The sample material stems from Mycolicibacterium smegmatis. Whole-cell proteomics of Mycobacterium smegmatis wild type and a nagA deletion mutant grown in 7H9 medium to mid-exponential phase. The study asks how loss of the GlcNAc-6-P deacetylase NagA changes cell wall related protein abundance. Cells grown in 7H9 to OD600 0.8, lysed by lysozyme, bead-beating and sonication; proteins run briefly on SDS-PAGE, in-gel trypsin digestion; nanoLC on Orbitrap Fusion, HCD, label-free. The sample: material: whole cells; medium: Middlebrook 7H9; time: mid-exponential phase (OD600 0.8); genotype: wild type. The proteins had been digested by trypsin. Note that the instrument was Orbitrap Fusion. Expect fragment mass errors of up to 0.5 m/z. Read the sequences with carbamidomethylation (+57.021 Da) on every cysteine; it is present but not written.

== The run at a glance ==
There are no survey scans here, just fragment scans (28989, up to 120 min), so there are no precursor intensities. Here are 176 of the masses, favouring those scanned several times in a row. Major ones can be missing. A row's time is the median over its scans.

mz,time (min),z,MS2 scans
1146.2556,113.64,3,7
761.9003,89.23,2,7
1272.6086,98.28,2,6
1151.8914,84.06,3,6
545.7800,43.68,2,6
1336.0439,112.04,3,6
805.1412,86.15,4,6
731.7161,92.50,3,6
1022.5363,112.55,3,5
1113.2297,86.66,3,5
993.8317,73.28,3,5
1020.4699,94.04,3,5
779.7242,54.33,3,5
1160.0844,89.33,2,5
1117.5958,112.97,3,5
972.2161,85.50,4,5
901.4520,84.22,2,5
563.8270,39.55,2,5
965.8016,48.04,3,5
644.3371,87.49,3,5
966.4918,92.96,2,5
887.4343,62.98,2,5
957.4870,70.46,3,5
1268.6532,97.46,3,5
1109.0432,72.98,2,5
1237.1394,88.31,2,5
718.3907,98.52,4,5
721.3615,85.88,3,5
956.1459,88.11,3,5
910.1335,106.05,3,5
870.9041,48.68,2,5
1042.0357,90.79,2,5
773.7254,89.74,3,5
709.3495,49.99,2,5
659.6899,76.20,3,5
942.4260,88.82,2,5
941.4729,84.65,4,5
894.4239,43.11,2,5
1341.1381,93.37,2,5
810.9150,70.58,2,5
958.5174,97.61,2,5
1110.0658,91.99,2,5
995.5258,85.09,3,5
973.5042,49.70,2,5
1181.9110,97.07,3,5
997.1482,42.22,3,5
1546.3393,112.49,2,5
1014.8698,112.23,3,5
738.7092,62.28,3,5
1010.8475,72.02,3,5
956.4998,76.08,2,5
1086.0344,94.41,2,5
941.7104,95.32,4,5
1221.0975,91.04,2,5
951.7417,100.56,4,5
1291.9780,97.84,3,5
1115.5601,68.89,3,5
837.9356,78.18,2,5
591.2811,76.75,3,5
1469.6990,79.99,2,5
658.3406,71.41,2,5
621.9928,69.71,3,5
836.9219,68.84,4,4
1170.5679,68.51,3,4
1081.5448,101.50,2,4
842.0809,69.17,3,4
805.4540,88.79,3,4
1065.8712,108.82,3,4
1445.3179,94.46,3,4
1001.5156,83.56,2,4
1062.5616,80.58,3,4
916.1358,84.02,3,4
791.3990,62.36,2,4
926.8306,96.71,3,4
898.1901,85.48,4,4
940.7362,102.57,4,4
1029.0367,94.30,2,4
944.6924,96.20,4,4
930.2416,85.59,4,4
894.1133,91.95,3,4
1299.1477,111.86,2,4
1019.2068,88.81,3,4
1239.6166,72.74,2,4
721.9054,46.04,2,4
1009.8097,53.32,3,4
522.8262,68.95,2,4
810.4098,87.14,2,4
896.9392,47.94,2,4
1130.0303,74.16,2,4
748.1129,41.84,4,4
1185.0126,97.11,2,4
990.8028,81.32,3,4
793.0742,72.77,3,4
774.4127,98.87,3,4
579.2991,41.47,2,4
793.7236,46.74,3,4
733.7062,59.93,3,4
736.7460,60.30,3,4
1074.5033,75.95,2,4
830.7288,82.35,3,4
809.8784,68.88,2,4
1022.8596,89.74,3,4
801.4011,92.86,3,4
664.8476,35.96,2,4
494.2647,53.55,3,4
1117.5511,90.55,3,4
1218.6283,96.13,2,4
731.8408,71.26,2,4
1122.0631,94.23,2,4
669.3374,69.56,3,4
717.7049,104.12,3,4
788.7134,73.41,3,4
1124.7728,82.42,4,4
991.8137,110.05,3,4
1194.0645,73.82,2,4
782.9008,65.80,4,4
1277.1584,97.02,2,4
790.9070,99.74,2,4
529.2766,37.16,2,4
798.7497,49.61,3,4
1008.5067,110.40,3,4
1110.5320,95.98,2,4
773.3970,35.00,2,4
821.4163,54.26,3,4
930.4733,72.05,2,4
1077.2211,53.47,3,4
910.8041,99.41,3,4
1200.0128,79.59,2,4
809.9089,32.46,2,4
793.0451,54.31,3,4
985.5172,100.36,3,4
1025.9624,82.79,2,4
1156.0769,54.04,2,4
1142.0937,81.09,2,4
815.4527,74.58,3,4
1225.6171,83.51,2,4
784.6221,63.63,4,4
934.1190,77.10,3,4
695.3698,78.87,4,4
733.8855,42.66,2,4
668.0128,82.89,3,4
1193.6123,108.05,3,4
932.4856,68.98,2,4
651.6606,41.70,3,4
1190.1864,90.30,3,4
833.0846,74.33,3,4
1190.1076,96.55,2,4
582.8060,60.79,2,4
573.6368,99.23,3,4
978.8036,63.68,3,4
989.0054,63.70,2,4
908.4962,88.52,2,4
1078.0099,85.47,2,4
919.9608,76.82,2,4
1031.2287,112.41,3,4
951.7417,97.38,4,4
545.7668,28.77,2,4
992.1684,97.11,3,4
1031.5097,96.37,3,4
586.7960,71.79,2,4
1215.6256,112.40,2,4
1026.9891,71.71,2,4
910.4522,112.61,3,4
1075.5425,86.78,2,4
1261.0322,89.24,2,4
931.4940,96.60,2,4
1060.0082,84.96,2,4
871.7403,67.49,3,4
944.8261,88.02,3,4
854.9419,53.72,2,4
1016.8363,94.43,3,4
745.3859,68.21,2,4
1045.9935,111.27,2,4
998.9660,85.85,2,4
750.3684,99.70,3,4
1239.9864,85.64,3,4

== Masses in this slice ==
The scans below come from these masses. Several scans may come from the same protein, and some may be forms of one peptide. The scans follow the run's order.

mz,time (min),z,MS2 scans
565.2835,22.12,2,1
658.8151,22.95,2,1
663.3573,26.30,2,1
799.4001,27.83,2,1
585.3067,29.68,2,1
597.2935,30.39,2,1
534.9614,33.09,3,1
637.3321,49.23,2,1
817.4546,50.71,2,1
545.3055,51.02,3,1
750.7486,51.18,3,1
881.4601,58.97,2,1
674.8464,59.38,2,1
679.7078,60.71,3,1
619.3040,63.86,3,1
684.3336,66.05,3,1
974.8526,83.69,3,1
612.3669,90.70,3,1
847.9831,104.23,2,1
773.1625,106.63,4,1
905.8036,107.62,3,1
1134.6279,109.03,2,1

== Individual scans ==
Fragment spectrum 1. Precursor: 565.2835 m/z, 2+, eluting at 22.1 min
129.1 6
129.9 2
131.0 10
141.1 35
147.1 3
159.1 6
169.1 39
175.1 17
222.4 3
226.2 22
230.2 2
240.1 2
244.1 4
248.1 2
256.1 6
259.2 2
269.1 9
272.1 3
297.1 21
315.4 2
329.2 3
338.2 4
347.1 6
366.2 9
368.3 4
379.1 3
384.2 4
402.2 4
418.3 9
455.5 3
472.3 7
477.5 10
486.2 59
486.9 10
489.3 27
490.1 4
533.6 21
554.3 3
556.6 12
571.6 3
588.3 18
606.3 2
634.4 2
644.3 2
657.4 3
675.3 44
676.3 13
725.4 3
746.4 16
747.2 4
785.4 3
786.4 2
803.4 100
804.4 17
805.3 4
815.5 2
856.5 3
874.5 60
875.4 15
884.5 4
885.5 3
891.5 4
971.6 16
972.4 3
Matches:
  SAPAGASVAAGDR (near certain)
Annotated peaks: 131.0 [a2] | 141.1 [b2-18] | 159.1 [b2] | 175.1 [y1] | 256.1 [b3] | 272.1 [y2-18] | 338.2 [y7^2] | 347.1 [y3] | 366.2 [b5-18] | 384.2 [b5] | 402.2 [y9^2] | 418.3 [y4] | 472.3 [y5-17] | 486.2 [y11^2] | 489.3 [y5] | 490.1 [y5+i] | 556.6 [p-18^2] | 588.3 [y6] | 657.4 [y7-18] | 675.3 [y7] | 676.3 [y7+i] | 746.4 [y8] | 785.4 [y9-18] | 803.4 [y9] | 804.4 [y9+i] | 856.5 [y10-18] | 874.5 [y10] | 875.4 [y10+i] | 971.6 [y11] | 972.4 [y11+i]

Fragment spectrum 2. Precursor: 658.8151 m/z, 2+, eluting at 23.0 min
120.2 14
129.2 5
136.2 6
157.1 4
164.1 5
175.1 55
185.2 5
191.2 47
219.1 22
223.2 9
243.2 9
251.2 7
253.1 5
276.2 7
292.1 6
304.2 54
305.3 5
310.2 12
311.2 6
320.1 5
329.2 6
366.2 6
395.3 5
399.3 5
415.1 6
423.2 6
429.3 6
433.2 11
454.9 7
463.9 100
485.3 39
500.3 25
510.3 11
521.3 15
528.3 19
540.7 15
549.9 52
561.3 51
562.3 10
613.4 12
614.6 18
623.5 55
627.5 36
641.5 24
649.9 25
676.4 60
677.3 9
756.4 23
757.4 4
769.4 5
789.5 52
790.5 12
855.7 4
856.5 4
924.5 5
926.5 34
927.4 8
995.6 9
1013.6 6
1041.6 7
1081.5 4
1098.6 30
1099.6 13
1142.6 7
Matches:
  AFGDHLDKEER (near certain)
Annotated peaks: 120.2 [F immonium] | 157.1 [y1-18] | 175.1 [y1] | 191.2 [a2] | 219.1 [b2] | 276.2 [b3] | 304.2 [y2] | 395.3 [y6^2] | 415.1 [y3-18] | 433.2 [y3] | 463.9 [y7^2] | 500.3 [a5] | 510.3 [b5-18] | 521.3 [y8^2] | 528.3 [b5] | 549.9 [y9^2] | 561.3 [y4] | 562.3 [y4+i] | 623.5 [y10^2] | 641.5 [b6] | 649.9 [p-18^2] | 676.4 [y5] | 677.3 [y5+i] | 756.4 [b7] | 757.4 [b7+i] | 789.5 [y6] | 790.5 [y6+i] | 856.5 [a8] | 926.5 [y7] | 927.4 [y7+i] | 995.6 [b9-18] | 1013.6 [b9] | 1041.6 [y8] | 1081.5 [y9-17] | 1098.6 [y9] | 1099.6 [y9+i] | 1142.6 [b10]

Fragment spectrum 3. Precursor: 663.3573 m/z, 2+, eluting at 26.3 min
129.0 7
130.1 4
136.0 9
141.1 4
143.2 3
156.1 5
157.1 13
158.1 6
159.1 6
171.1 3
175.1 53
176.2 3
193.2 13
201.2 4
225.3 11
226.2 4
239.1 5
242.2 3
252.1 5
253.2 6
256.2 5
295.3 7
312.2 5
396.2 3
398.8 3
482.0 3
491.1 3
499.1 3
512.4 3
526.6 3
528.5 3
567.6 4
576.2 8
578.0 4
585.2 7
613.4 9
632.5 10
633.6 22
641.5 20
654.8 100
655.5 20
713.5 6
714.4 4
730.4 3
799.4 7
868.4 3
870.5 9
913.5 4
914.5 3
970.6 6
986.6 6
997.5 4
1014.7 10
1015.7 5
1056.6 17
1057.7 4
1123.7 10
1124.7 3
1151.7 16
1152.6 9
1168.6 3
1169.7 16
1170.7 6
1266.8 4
Matches:
  RLWAGETVTHR (near certain)
Annotated peaks: 129.0 [a1] | 157.1 [y1-18] | 175.1 [y1] | 242.2 [a2] | 252.1 [b2-18] | 253.2 [b2-17] | 295.3 [y2-17] | 312.2 [y2] | 396.2 [y3-17] | 512.4 [y4] | 613.4 [y5] | 654.8 [p-18^2] | 713.5 [b6] | 714.4 [b6+i] | 799.4 [y7] | 870.5 [y8] | 913.5 [b8] | 986.6 [a9] | 997.5 [b9-17] | 1014.7 [b9] | 1015.7 [b9+i] | 1056.6 [y9] | 1057.7 [y9+i] | 1123.7 [a10] | 1151.7 [b10] | 1152.6 [b10+i] | 1169.7 [y10] | 1170.7 [y10+i]

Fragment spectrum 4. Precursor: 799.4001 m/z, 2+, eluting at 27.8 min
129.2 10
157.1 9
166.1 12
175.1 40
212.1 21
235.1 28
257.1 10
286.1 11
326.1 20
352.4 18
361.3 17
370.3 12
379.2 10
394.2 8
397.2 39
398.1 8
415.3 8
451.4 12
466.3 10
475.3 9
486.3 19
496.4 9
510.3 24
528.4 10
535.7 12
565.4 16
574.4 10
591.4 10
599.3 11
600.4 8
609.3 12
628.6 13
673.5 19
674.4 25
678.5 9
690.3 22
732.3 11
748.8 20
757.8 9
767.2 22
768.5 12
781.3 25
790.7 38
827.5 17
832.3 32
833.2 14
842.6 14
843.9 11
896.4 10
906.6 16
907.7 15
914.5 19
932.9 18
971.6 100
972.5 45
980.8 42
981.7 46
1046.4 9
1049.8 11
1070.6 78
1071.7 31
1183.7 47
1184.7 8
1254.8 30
Matches:
  GGAGTALVGSHTEVADR (near certain)
Annotated peaks: 157.1 [y1-18] | 175.1 [y1] | 326.1 [b5-18] | 361.3 [y3] | 397.2 [b6-18] | 398.1 [b6-18+i] | 415.3 [b6] | 486.3 [y9^2] | 510.3 [b7-18] | 528.4 [b7] | 678.5 [y13^2] | 690.3 [y6] | 790.7 [p-18^2] | 827.5 [y7] | 914.5 [y8] | 971.6 [y9] | 972.5 [y9+i] | 1070.6 [y10] | 1071.7 [y10+i] | 1183.7 [y11] | 1184.7 [y11+i] | 1254.8 [y12]

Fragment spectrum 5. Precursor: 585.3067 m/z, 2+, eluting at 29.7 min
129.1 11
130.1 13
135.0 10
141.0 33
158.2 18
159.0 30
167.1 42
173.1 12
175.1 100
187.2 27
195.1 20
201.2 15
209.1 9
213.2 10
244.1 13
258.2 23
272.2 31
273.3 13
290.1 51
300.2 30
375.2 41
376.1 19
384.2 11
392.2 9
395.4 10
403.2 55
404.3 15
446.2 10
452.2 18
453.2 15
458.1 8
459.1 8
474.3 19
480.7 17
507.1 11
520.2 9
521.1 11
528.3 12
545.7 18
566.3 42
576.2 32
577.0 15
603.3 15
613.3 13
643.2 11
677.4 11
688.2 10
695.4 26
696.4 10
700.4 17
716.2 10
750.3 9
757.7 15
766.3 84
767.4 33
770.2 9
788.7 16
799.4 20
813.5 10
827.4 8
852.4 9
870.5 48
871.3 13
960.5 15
Compared with scan 3, the neutral mass is about 156.10 Da lighter. Recurring here: that scan's y1, y5, y7 and y8.
Matches:
  LWAGETVTHR (near certain)
Annotated peaks: 158.2 [y1-17] | 159.0 [W immonium] | 175.1 [y1] | 272.2 [a2] | 300.2 [b2] | 576.2 [p-18^2] | 613.3 [y5] | 799.4 [y7] | 870.5 [y8] | 871.3 [y8+i]

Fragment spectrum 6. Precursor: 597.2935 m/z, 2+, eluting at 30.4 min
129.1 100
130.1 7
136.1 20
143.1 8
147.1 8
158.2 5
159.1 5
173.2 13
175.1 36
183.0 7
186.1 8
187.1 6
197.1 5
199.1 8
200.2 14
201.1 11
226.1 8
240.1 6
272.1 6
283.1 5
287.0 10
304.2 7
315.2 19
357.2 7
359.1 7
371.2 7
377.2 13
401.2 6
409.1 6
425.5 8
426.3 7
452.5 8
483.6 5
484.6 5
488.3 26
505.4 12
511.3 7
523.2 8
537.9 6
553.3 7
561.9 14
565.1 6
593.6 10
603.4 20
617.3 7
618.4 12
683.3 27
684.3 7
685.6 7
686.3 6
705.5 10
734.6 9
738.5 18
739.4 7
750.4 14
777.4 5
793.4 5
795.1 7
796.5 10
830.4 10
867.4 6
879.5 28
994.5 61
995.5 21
Matches:
  AKDEFDAIER (near certain)
Annotated peaks: 158.2 [y1-17] | 175.1 [y1] | 200.2 [b2] | 304.2 [y2] | 315.2 [b3] | 488.3 [y4] | 561.9 [y9^2] | 603.4 [y5] | 750.4 [y6] | 777.4 [b7] | 879.5 [y7] | 994.5 [y8] | 995.5 [y8+i]

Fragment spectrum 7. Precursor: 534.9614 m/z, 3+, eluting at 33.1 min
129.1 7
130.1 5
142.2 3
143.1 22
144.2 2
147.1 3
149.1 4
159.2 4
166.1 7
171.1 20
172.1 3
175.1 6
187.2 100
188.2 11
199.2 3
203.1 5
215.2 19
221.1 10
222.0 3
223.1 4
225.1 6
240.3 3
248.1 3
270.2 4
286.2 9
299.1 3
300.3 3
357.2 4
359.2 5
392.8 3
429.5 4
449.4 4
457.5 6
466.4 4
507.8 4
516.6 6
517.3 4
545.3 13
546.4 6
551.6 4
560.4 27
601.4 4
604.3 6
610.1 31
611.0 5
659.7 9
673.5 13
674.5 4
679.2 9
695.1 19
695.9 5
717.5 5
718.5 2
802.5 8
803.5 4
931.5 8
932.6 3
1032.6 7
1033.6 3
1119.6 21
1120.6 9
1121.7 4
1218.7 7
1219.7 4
Matches:
  TIAVVSTEEKGEIAR (near certain)
Annotated peaks: 187.2 [a2] | 215.2 [b2] | 286.2 [b3] | 359.2 [y3] | 545.3 [y5] | 546.4 [y5+i] | 560.4 [y10^2] | 610.1 [y11^2] | 659.7 [y12^2] | 673.5 [y6] | 674.5 [y6+i] | 679.2 [b13^2] | 695.1 [y13^2] | 802.5 [y7] | 803.5 [y7+i] | 931.5 [y8] | 932.6 [y8+i] | 1032.6 [y9] | 1033.6 [y9+i] | 1119.6 [y10] | 1120.6 [y10+i] | 1218.7 [y11] | 1219.7 [y11+i]

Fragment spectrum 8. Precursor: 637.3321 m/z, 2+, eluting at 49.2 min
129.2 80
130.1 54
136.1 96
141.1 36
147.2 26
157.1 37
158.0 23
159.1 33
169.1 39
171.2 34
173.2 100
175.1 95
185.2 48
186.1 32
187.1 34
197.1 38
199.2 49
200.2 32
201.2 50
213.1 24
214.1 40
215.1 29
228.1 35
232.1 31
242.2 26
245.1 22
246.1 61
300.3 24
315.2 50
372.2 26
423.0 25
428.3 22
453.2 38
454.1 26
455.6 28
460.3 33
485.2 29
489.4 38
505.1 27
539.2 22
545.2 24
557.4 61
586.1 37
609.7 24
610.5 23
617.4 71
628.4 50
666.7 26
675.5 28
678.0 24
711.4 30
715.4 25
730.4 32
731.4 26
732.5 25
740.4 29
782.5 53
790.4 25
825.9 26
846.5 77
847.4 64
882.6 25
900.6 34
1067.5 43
Matches:
  SLNLAM[Oxidation]APDVAR (near certain)
Annotated peaks: 173.2 [a2] | 175.1 [y1] | 201.2 [b2] | 246.1 [y2] | 315.2 [b3] | 428.3 [b4] | 460.3 [y4] | 557.4 [y5] | 846.5 [y8]

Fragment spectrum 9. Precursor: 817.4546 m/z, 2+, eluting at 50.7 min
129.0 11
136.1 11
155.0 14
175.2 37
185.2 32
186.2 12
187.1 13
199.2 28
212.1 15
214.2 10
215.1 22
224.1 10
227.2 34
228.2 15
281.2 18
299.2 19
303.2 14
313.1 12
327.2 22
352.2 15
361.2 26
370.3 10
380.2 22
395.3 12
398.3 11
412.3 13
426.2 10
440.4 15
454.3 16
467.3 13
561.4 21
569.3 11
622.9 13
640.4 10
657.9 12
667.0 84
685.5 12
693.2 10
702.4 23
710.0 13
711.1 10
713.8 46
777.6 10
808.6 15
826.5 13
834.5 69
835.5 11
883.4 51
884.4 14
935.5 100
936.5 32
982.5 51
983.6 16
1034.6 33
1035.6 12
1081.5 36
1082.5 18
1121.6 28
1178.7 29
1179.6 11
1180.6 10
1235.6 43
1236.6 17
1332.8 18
Matches:
  ILLNVVVGGEAHEQR (near certain)
Annotated peaks: 175.2 [y1] | 199.2 [a2] | 227.2 [b2] | 303.2 [y2] | 454.3 [b4] | 569.3 [y4] | 640.4 [y5] | 826.5 [y7] | 883.4 [y8] | 884.4 [y8+i] | 982.5 [y9] | 983.6 [y9+i] | 1081.5 [y10] | 1082.5 [y10+i] | 1180.6 [y11]

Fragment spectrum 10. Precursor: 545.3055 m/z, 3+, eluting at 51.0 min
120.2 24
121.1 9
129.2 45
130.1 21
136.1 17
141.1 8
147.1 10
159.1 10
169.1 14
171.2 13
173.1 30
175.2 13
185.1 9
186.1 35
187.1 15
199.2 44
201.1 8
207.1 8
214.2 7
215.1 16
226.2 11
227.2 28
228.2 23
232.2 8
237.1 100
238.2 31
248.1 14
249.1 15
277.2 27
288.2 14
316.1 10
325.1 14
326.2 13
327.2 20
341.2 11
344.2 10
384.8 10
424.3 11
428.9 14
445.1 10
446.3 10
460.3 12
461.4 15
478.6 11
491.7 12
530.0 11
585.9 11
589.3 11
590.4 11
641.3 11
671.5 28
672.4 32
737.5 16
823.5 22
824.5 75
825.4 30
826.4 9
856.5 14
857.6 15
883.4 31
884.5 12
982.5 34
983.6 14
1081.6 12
The same neutral mass as scan 9, at another charge and at about the same time. Shared peaks include scan 9's b2, y1, y8, y9 and y10.
Matches:
  ILLNVVVGGEAHEQR (very likely)
Annotated peaks: 175.2 [y1] | 199.2 [a2] | 227.2 [b2] | 491.7 [y9^2] | 883.4 [y8] | 884.5 [y8+i] | 982.5 [y9] | 983.6 [y9+i] | 1081.6 [y10]

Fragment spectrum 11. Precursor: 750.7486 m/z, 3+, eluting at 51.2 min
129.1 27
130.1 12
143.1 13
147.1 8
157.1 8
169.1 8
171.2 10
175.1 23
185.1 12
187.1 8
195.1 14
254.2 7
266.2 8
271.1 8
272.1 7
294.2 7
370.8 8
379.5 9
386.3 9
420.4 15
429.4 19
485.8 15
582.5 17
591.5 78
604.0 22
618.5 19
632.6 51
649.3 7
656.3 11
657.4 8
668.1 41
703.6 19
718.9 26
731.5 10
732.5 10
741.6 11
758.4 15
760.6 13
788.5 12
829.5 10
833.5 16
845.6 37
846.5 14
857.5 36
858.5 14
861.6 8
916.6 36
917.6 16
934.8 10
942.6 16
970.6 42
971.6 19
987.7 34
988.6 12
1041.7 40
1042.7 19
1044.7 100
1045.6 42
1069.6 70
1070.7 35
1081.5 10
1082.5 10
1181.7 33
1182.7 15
Matches:
  GRLSGGETVLVHGAAGGIGSSVLR (near certain)
Annotated peaks: 157.1 [y1-18] | 175.1 [y1] | 370.8 [b8-18^2] | 386.3 [a4] | 429.4 [b9^2] | 485.8 [b10^2] | 582.5 [y13-18^2] | 591.5 [y13^2] | 604.0 [b12^2] | 618.5 [y6] | 632.6 [b13^2] | 668.1 [b14^2] | 703.6 [b15^2] | 731.5 [y7] | 758.4 [b8] | 760.6 [b17^2] | 788.5 [y8] | 829.5 [a9] | 845.6 [y9 or b19^2] | 857.5 [b9] | 858.5 [b9+i] | 916.6 [y10] | 917.6 [y10+i] | 942.6 [a10] | 970.6 [b10] | 971.6 [b10+i] | 987.7 [y11] | 988.6 [y11+i] | 1041.7 [a11] | 1044.7 [y12] | 1045.6 [y12+i] | 1069.6 [b11] | 1070.7 [b11+i] | 1181.7 [y13] | 1182.7 [y13+i]

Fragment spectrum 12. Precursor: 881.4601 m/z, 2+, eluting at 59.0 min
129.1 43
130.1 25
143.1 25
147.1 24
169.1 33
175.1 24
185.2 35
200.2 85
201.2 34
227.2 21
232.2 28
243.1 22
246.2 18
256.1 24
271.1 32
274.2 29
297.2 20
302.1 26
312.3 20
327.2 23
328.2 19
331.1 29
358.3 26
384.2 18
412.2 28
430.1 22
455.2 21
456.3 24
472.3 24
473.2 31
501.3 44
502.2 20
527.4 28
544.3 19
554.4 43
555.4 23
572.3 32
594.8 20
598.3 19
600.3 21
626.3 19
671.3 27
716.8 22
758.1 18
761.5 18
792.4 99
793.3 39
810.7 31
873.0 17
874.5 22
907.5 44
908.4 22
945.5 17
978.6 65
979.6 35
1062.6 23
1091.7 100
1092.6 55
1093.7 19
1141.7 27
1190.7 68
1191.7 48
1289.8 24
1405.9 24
Matches:
  AAGASDVVLADGFRDAVK (near certain)
Annotated peaks: 129.1 [y1-18] | 143.1 [b2] | 147.1 [y1] | 200.2 [b3] | 246.2 [y2] | 271.1 [b4] | 358.3 [b5] | 455.2 [b6-18] | 473.2 [b6] | 544.3 [a7] | 572.3 [b7] | 671.3 [b8] | 792.4 [y7] | 793.3 [y7+i] | 810.7 [y16^2] | 907.5 [y8] | 908.4 [y8+i] | 978.6 [y9] | 979.6 [y9+i] | 1091.7 [y10] | 1092.6 [y10+i] | 1190.7 [y11] | 1191.7 [y11+i] | 1289.8 [y12]

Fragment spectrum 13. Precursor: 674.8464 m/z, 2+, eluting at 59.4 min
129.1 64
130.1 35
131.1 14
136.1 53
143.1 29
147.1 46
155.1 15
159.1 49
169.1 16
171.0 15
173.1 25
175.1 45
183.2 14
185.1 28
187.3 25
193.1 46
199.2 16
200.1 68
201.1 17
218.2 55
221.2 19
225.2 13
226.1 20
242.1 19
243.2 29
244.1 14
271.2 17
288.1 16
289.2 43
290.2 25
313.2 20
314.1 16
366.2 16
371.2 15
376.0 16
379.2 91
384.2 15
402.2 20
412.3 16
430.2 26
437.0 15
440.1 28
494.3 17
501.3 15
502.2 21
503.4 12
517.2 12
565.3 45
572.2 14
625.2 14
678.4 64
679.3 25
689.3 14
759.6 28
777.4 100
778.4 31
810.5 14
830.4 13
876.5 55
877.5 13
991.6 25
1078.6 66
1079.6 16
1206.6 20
Relative to scan 12, this peptide measures about 413.23 Da lighter. Shared peaks include that scan's b2, b3, b4 and b7. Moved by the same mass: scan 12's y7 to 379.2 (y3 here), y8 to 494.3 (y4 here), y9 to 565.3 (y5 here), y10 to 678.4 (y6 here), y11 to 777.4 (y7 here).
Matches:
  AAGASDVVLADGFR (near certain)
Annotated peaks: 143.1 [b2] | 175.1 [y1] | 200.1 [b3] | 243.2 [a4] | 271.2 [b4] | 379.2 [y3] | 494.3 [y4] | 565.3 [y5] | 572.2 [b7] | 678.4 [y6] | 679.3 [y6+i] | 777.4 [y7] | 778.4 [y7+i] | 876.5 [y8] | 877.5 [y8+i] | 991.6 [y9] | 1078.6 [y10] | 1079.6 [y10+i] | 1206.6 [y12]

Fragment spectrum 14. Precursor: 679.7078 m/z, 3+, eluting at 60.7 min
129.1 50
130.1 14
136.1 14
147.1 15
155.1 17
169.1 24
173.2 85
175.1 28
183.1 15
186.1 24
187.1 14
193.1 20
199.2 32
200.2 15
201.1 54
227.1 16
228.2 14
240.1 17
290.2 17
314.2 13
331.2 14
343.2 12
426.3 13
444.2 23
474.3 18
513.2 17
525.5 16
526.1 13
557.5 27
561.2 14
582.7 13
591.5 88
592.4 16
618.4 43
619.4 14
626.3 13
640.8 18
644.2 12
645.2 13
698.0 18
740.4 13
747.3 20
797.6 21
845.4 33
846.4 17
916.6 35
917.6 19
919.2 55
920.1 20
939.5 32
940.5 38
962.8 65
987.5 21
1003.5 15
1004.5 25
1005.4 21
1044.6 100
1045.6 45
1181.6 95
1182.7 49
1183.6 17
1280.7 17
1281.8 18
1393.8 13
Against scan 11, the neutral mass is about 213.12 Da lighter. Shared peaks include scan 11's y1, y6, y10, y11, y12, y13 and y13^2. Moved by the same mass: scan 11's b9 to 644.2 (b7 here).
Matches:
  LSGGETVLVHGAAGGIGSSVLR (near certain)
Annotated peaks: 173.2 [a2] | 175.1 [y1] | 183.1 [b2-18] | 201.1 [b2] | 240.1 [b3-18] | 444.2 [b5] | 474.3 [y4] | 526.1 [b11^2 or y17-18^3] | 561.2 [y5 or b12^2] | 591.5 [y13^2] | 618.4 [y6] | 619.4 [y6+i] | 626.3 [b7-18] | 640.8 [y14^2] | 644.2 [b7] | 747.3 [y16^2] | 797.6 [y17^2] | 845.4 [y9] | 846.4 [y9+i] | 916.6 [y10] | 917.6 [y10+i] | 919.2 [y20^2] | 962.8 [y21^2] | 987.5 [y11] | 1044.6 [y12] | 1045.6 [y12+i] | 1181.6 [y13] | 1182.7 [y13+i] | 1280.7 [y14] | 1393.8 [y15]

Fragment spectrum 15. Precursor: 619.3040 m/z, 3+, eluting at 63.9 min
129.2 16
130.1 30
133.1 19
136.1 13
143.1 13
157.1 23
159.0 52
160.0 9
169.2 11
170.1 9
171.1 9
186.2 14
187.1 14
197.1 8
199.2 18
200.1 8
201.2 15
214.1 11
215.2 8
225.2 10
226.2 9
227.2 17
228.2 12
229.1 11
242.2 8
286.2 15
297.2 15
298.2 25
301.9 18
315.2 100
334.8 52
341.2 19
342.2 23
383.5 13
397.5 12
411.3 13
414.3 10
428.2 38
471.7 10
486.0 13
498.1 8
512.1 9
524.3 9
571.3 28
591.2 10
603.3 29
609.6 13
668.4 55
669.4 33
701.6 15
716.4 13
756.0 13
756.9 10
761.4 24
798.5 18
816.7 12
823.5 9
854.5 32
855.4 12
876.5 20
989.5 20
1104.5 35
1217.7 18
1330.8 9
Matches:
  HSDVYLTWGEPPEAVR (near certain)
Annotated peaks: 136.1 [Y immonium] | 157.1 [y1-18] | 159.0 [W immonium] | 197.1 [a2] | 225.2 [b2] | 301.9 [b5^2] | 334.8 [y6^2] | 428.2 [y8^2] | 571.3 [y5 or y10^2] | 668.4 [y6] | 798.5 [b7-18] | 816.7 [y14^2] | 854.5 [y8] | 855.4 [y8+i]

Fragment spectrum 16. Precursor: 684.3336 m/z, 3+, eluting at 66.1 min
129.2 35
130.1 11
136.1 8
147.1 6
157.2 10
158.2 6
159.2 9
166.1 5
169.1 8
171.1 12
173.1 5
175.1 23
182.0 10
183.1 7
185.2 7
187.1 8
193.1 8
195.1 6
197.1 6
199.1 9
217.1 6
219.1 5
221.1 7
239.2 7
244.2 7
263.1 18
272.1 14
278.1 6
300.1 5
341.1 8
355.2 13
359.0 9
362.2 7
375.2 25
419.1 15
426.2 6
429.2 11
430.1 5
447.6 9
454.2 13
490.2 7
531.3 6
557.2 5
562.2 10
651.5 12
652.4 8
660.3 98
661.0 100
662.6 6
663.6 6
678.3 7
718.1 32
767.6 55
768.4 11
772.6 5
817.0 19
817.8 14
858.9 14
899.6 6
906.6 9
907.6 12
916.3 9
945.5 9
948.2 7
Matches:
  GVDM[Oxidation]VVDPVGGDRFTDSLR (near certain)
Annotated peaks: 129.2 [a2] | 157.2 [b2] | 175.1 [y1] | 272.1 [b3] | 375.2 [y3] | 419.1 [b4] | 562.2 [y10^2] | 651.5 [y12-18^2] | 660.3 [y12^2] | 718.1 [y13^2] | 767.6 [y14^2] | 817.0 [y15^2]

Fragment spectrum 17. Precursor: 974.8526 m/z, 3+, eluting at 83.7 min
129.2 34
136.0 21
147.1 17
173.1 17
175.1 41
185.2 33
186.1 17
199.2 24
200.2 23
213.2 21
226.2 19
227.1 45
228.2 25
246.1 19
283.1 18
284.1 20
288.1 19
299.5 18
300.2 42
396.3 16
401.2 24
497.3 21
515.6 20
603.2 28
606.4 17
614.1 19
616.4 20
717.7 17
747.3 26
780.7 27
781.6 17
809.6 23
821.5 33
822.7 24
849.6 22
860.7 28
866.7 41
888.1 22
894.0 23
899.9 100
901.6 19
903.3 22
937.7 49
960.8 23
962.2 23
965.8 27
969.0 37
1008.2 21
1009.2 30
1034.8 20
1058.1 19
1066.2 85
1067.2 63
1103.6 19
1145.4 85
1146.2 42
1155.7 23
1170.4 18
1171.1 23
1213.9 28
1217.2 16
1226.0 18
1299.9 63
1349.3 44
Matches:
  LIVGGGHGTPLGAAGGDREASIDYLASIVR (very likely)
Annotated peaks: 136.0 [Y immonium] | 175.1 [y1] | 199.2 [a2] | 227.1 [b2] | 497.3 [b6] | 606.4 [a7] | 809.6 [y24^3] | 821.5 [y7] | 849.6 [b19-18^2] | 866.7 [y27^3] | 888.1 [y17-18^2] | 894.0 [b20^2] | 899.9 [y28^3] | 937.7 [b21^2] | 960.8 [y19^2] | 969.0 [p-18^3] | 1066.2 [y21^2] | 1145.4 [y23^2] | 1213.9 [y24^2]

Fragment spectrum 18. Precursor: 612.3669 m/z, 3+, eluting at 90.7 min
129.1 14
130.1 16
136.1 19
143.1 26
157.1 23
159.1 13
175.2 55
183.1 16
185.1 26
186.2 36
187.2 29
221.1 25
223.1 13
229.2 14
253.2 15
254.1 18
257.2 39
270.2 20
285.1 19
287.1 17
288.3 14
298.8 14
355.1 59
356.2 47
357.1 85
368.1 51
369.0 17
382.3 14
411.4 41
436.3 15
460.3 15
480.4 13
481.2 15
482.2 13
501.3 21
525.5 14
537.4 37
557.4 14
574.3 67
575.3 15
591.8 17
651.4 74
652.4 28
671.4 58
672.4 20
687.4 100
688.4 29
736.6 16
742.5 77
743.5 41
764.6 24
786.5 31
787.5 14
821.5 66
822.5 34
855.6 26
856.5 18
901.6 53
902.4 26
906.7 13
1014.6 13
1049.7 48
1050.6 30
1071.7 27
Matches:
  LRPAVNLGLDVLNTALR (near certain)
Annotated peaks: 175.2 [y1] | 253.2 [b2-17] | 270.2 [b2] | 288.3 [y2] | 411.4 [b8^2] | 460.3 [y4] | 525.5 [b10^2] | 537.4 [b5] | 557.4 [y5-17] | 574.3 [y5] | 575.3 [y5+i] | 651.4 [b6] | 652.4 [b6+i] | 687.4 [y6] | 736.6 [a7] | 764.6 [b7] | 786.5 [y7] | 787.5 [y7+i] | 821.5 [b8] | 822.5 [b8+i] | 901.6 [y8] | 902.4 [y8+i] | 1014.6 [y9] | 1049.7 [b10] | 1050.6 [b10+i] | 1071.7 [y10]

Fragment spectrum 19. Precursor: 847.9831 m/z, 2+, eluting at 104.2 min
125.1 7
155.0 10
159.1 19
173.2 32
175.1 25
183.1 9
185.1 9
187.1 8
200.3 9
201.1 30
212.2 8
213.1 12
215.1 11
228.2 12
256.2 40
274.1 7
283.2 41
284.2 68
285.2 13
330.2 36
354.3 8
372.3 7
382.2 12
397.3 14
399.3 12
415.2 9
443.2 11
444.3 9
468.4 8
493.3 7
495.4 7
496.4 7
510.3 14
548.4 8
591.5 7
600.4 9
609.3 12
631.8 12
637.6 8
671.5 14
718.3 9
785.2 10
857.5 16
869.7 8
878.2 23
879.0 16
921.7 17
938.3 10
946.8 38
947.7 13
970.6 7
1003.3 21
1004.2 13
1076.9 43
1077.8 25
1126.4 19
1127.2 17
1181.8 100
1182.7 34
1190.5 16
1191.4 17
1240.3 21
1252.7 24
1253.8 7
Matches:
  SLEIAPNLWAGVGLVR (near certain)
Annotated peaks: 159.1 [W immonium] | 173.2 [a2] | 175.1 [y1] | 183.1 [b2-18] | 201.1 [b2] | 256.2 [y2-18] | 274.1 [y2] | 330.2 [b3] | 415.2 [a4] | 443.2 [b4] | 444.3 [y4] | 591.5 [y11^2] | 600.4 [y6] | 671.5 [y7] | 857.5 [y8] | 970.6 [y9] | 1181.8 [y11] | 1182.7 [y11+i] | 1252.7 [y12] | 1253.8 [y12+i]

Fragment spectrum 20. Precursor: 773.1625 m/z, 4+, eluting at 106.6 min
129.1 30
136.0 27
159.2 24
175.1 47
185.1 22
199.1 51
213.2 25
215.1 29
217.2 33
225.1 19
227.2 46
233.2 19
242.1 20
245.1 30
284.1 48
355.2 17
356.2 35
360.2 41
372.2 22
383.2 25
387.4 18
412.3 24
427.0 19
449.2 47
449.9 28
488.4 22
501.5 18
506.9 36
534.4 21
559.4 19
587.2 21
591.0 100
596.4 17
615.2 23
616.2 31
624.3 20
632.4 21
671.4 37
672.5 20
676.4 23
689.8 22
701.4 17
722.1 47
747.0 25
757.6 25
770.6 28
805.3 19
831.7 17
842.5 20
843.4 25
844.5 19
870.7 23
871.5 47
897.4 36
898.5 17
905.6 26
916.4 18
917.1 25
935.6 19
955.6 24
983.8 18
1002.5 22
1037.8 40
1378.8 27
Matches:
  VFKLPDAVPFDAGAGILFNDMTVHFVLR (near certain)
Annotated peaks: 175.1 [y1] | 387.4 [y3] | 488.4 [b4] | 534.4 [y4] | 559.4 [y9^2] | 671.4 [y5] | 672.5 [y5+i] | 770.6 [y6] | 831.7 [y14^2] | 842.5 [a8] | 870.7 [b8] | 871.5 [y7] | 1002.5 [y8] | 1378.8 [y11]

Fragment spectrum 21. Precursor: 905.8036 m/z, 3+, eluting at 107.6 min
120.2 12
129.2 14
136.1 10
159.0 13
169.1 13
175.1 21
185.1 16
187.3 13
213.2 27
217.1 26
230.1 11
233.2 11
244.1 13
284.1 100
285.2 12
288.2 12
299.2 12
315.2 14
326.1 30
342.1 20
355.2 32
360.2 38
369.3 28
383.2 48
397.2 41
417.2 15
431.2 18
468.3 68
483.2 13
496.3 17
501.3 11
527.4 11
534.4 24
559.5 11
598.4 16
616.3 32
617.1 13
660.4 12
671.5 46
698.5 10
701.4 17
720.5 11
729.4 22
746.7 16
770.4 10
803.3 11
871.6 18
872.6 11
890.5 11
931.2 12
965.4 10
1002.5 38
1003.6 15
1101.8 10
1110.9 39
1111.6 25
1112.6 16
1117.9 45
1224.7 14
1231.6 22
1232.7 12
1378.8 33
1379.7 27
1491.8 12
Against scan 20, the neutral mass is about 374.23 Da lighter. Recurring here: that scan's y1, y4, y5, y6, y7, y8, y9^2 and y11. Shifted by that mass: that scan's b8 to 496.3 (b5 here).
Matches:
  LPDAVPFDAGAGILFNDMTVHFVLR (near certain)
Annotated peaks: 120.2 [F immonium] | 175.1 [y1] | 288.2 [y2] | 326.1 [b3] | 369.3 [y3-18] | 397.2 [b4] | 468.3 [a5] | 496.3 [b5] | 534.4 [y4] | 559.5 [y9^2] | 616.3 [y10^2] | 660.4 [b14-18^2] | 671.5 [y5] | 746.7 [y12^2] | 770.4 [y6] | 803.3 [y13^2] | 871.6 [y7] | 872.6 [y7+i] | 931.2 [y17^2] | 1002.5 [y8] | 1003.6 [y8+i] | 1101.8 [y20-18^2] | 1110.9 [y20^2] | 1111.6 [b12] | 1112.6 [b12+i] | 1224.7 [b13] | 1231.6 [y10] | 1232.7 [y10+i] | 1378.8 [y11] | 1379.7 [y11+i] | 1491.8 [y12]

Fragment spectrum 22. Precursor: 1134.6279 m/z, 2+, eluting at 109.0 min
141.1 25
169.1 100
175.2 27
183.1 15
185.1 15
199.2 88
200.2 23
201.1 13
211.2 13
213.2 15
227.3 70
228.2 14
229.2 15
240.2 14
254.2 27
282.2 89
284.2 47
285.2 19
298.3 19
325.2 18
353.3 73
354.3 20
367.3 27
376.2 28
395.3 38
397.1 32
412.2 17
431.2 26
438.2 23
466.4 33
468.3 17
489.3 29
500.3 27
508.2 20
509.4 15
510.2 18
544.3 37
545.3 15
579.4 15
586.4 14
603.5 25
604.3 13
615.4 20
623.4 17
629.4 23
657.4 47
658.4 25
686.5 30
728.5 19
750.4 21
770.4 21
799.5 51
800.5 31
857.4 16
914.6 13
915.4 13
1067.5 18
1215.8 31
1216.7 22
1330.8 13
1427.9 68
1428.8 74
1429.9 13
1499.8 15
Matches:
  ILFDPAIAPDSTLDIGEVLLR (near certain)
Annotated peaks: 175.2 [y1] | 199.2 [a2] | 227.3 [b2] | 489.3 [b4] | 500.3 [y4] | 586.4 [b5] | 629.4 [y5] | 657.4 [b6] | 658.4 [b6+i] | 686.5 [y6] | 770.4 [b7] | 799.5 [y7] | 800.5 [y7+i] | 914.6 [y8] | 1215.8 [y11] | 1216.7 [y11+i] | 1330.8 [y12] | 1427.9 [y13] | 1428.8 [y13+i]

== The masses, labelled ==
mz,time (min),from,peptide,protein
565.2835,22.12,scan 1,SAPAGASVAAGDR,fadB4
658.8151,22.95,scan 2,AFGDHLDKEER,Alkanesulfonate monooxygenase (I7G721)
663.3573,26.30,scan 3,RLWAGETVTHR,Alkanesulfonate monooxygenase (I7G721)
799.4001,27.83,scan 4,GGAGTALVGSHTEVADR,Alkanesulfonate monooxygenase (I7G721)
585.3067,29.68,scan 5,LWAGETVTHR,Alkanesulfonate monooxygenase (I7G721)
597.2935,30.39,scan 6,AKDEFDAIER,topoN
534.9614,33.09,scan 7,TIAVVSTEEKGEIAR,fadB4
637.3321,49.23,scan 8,SLNLAM[Oxidation]APDVAR,topoN
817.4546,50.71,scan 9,ILLNVVVGGEAHEQR,Alkanesulfonate monooxygenase (I7G721)
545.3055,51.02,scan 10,ILLNVVVGGEAHEQR,Alkanesulfonate monooxygenase (I7G721)
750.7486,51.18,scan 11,GRLSGGETVLVHGAAGGIGSSVLR,fadB4
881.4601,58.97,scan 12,AAGASDVVLADGFRDAVK,fadB4
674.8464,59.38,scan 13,AAGASDVVLADGFR,fadB4
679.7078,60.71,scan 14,LSGGETVLVHGAAGGIGSSVLR,fadB4
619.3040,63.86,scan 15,HSDVYLTWGEPPEAVR,Alkanesulfonate monooxygenase (I7G721)
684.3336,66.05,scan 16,GVDM[Oxidation]VVDPVGGDRFTDSLR,fadB4
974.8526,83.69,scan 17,LIVGGGHGTPLGAAGGDREASIDYLASIVR,Alkanesulfonate monooxygenase (I7G721)
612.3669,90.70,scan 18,LRPAVNLGLDVLNTALR,topoN
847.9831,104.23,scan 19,SLEIAPNLWAGVGLVR,Alkanesulfonate monooxygenase (I7G721)
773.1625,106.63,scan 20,VFKLPDAVPFDAGAGILFNDMTVHFVLR,fadB4
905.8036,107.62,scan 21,LPDAVPFDAGAGILFNDMTVHFVLR,fadB4
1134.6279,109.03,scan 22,ILFDPAIAPDSTLDIGEVLLR,topoN

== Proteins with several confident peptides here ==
- Scans 1, 7, 11, 12, 13, 14, 16, 20 and 21: 9 peptides of NADPH quinone oxidoreductase FadB4 (fadB4, I7FI49). These scans cover residues 70-82, 104-131, 134-157, 167-199 and 206-224 of its 323 residues.
- Scans 2, 3, 4, 5, 9, 10, 15, 17 and 19: 8 peptides of Alkanesulfonate monooxygenase (MSMEI_2588, I7G721). These scans cover residues 17-46, 112-137, 150-160, 197-212 and 298-330 of its 389 residues.
- Scans 6, 8, 18 and 22: 4 peptides of Topoisomerase subunit TopoN (topoN, A0QPN2). These scans cover residues 40-56, 208-228, 398-409 and 524-533 of its 698 residues.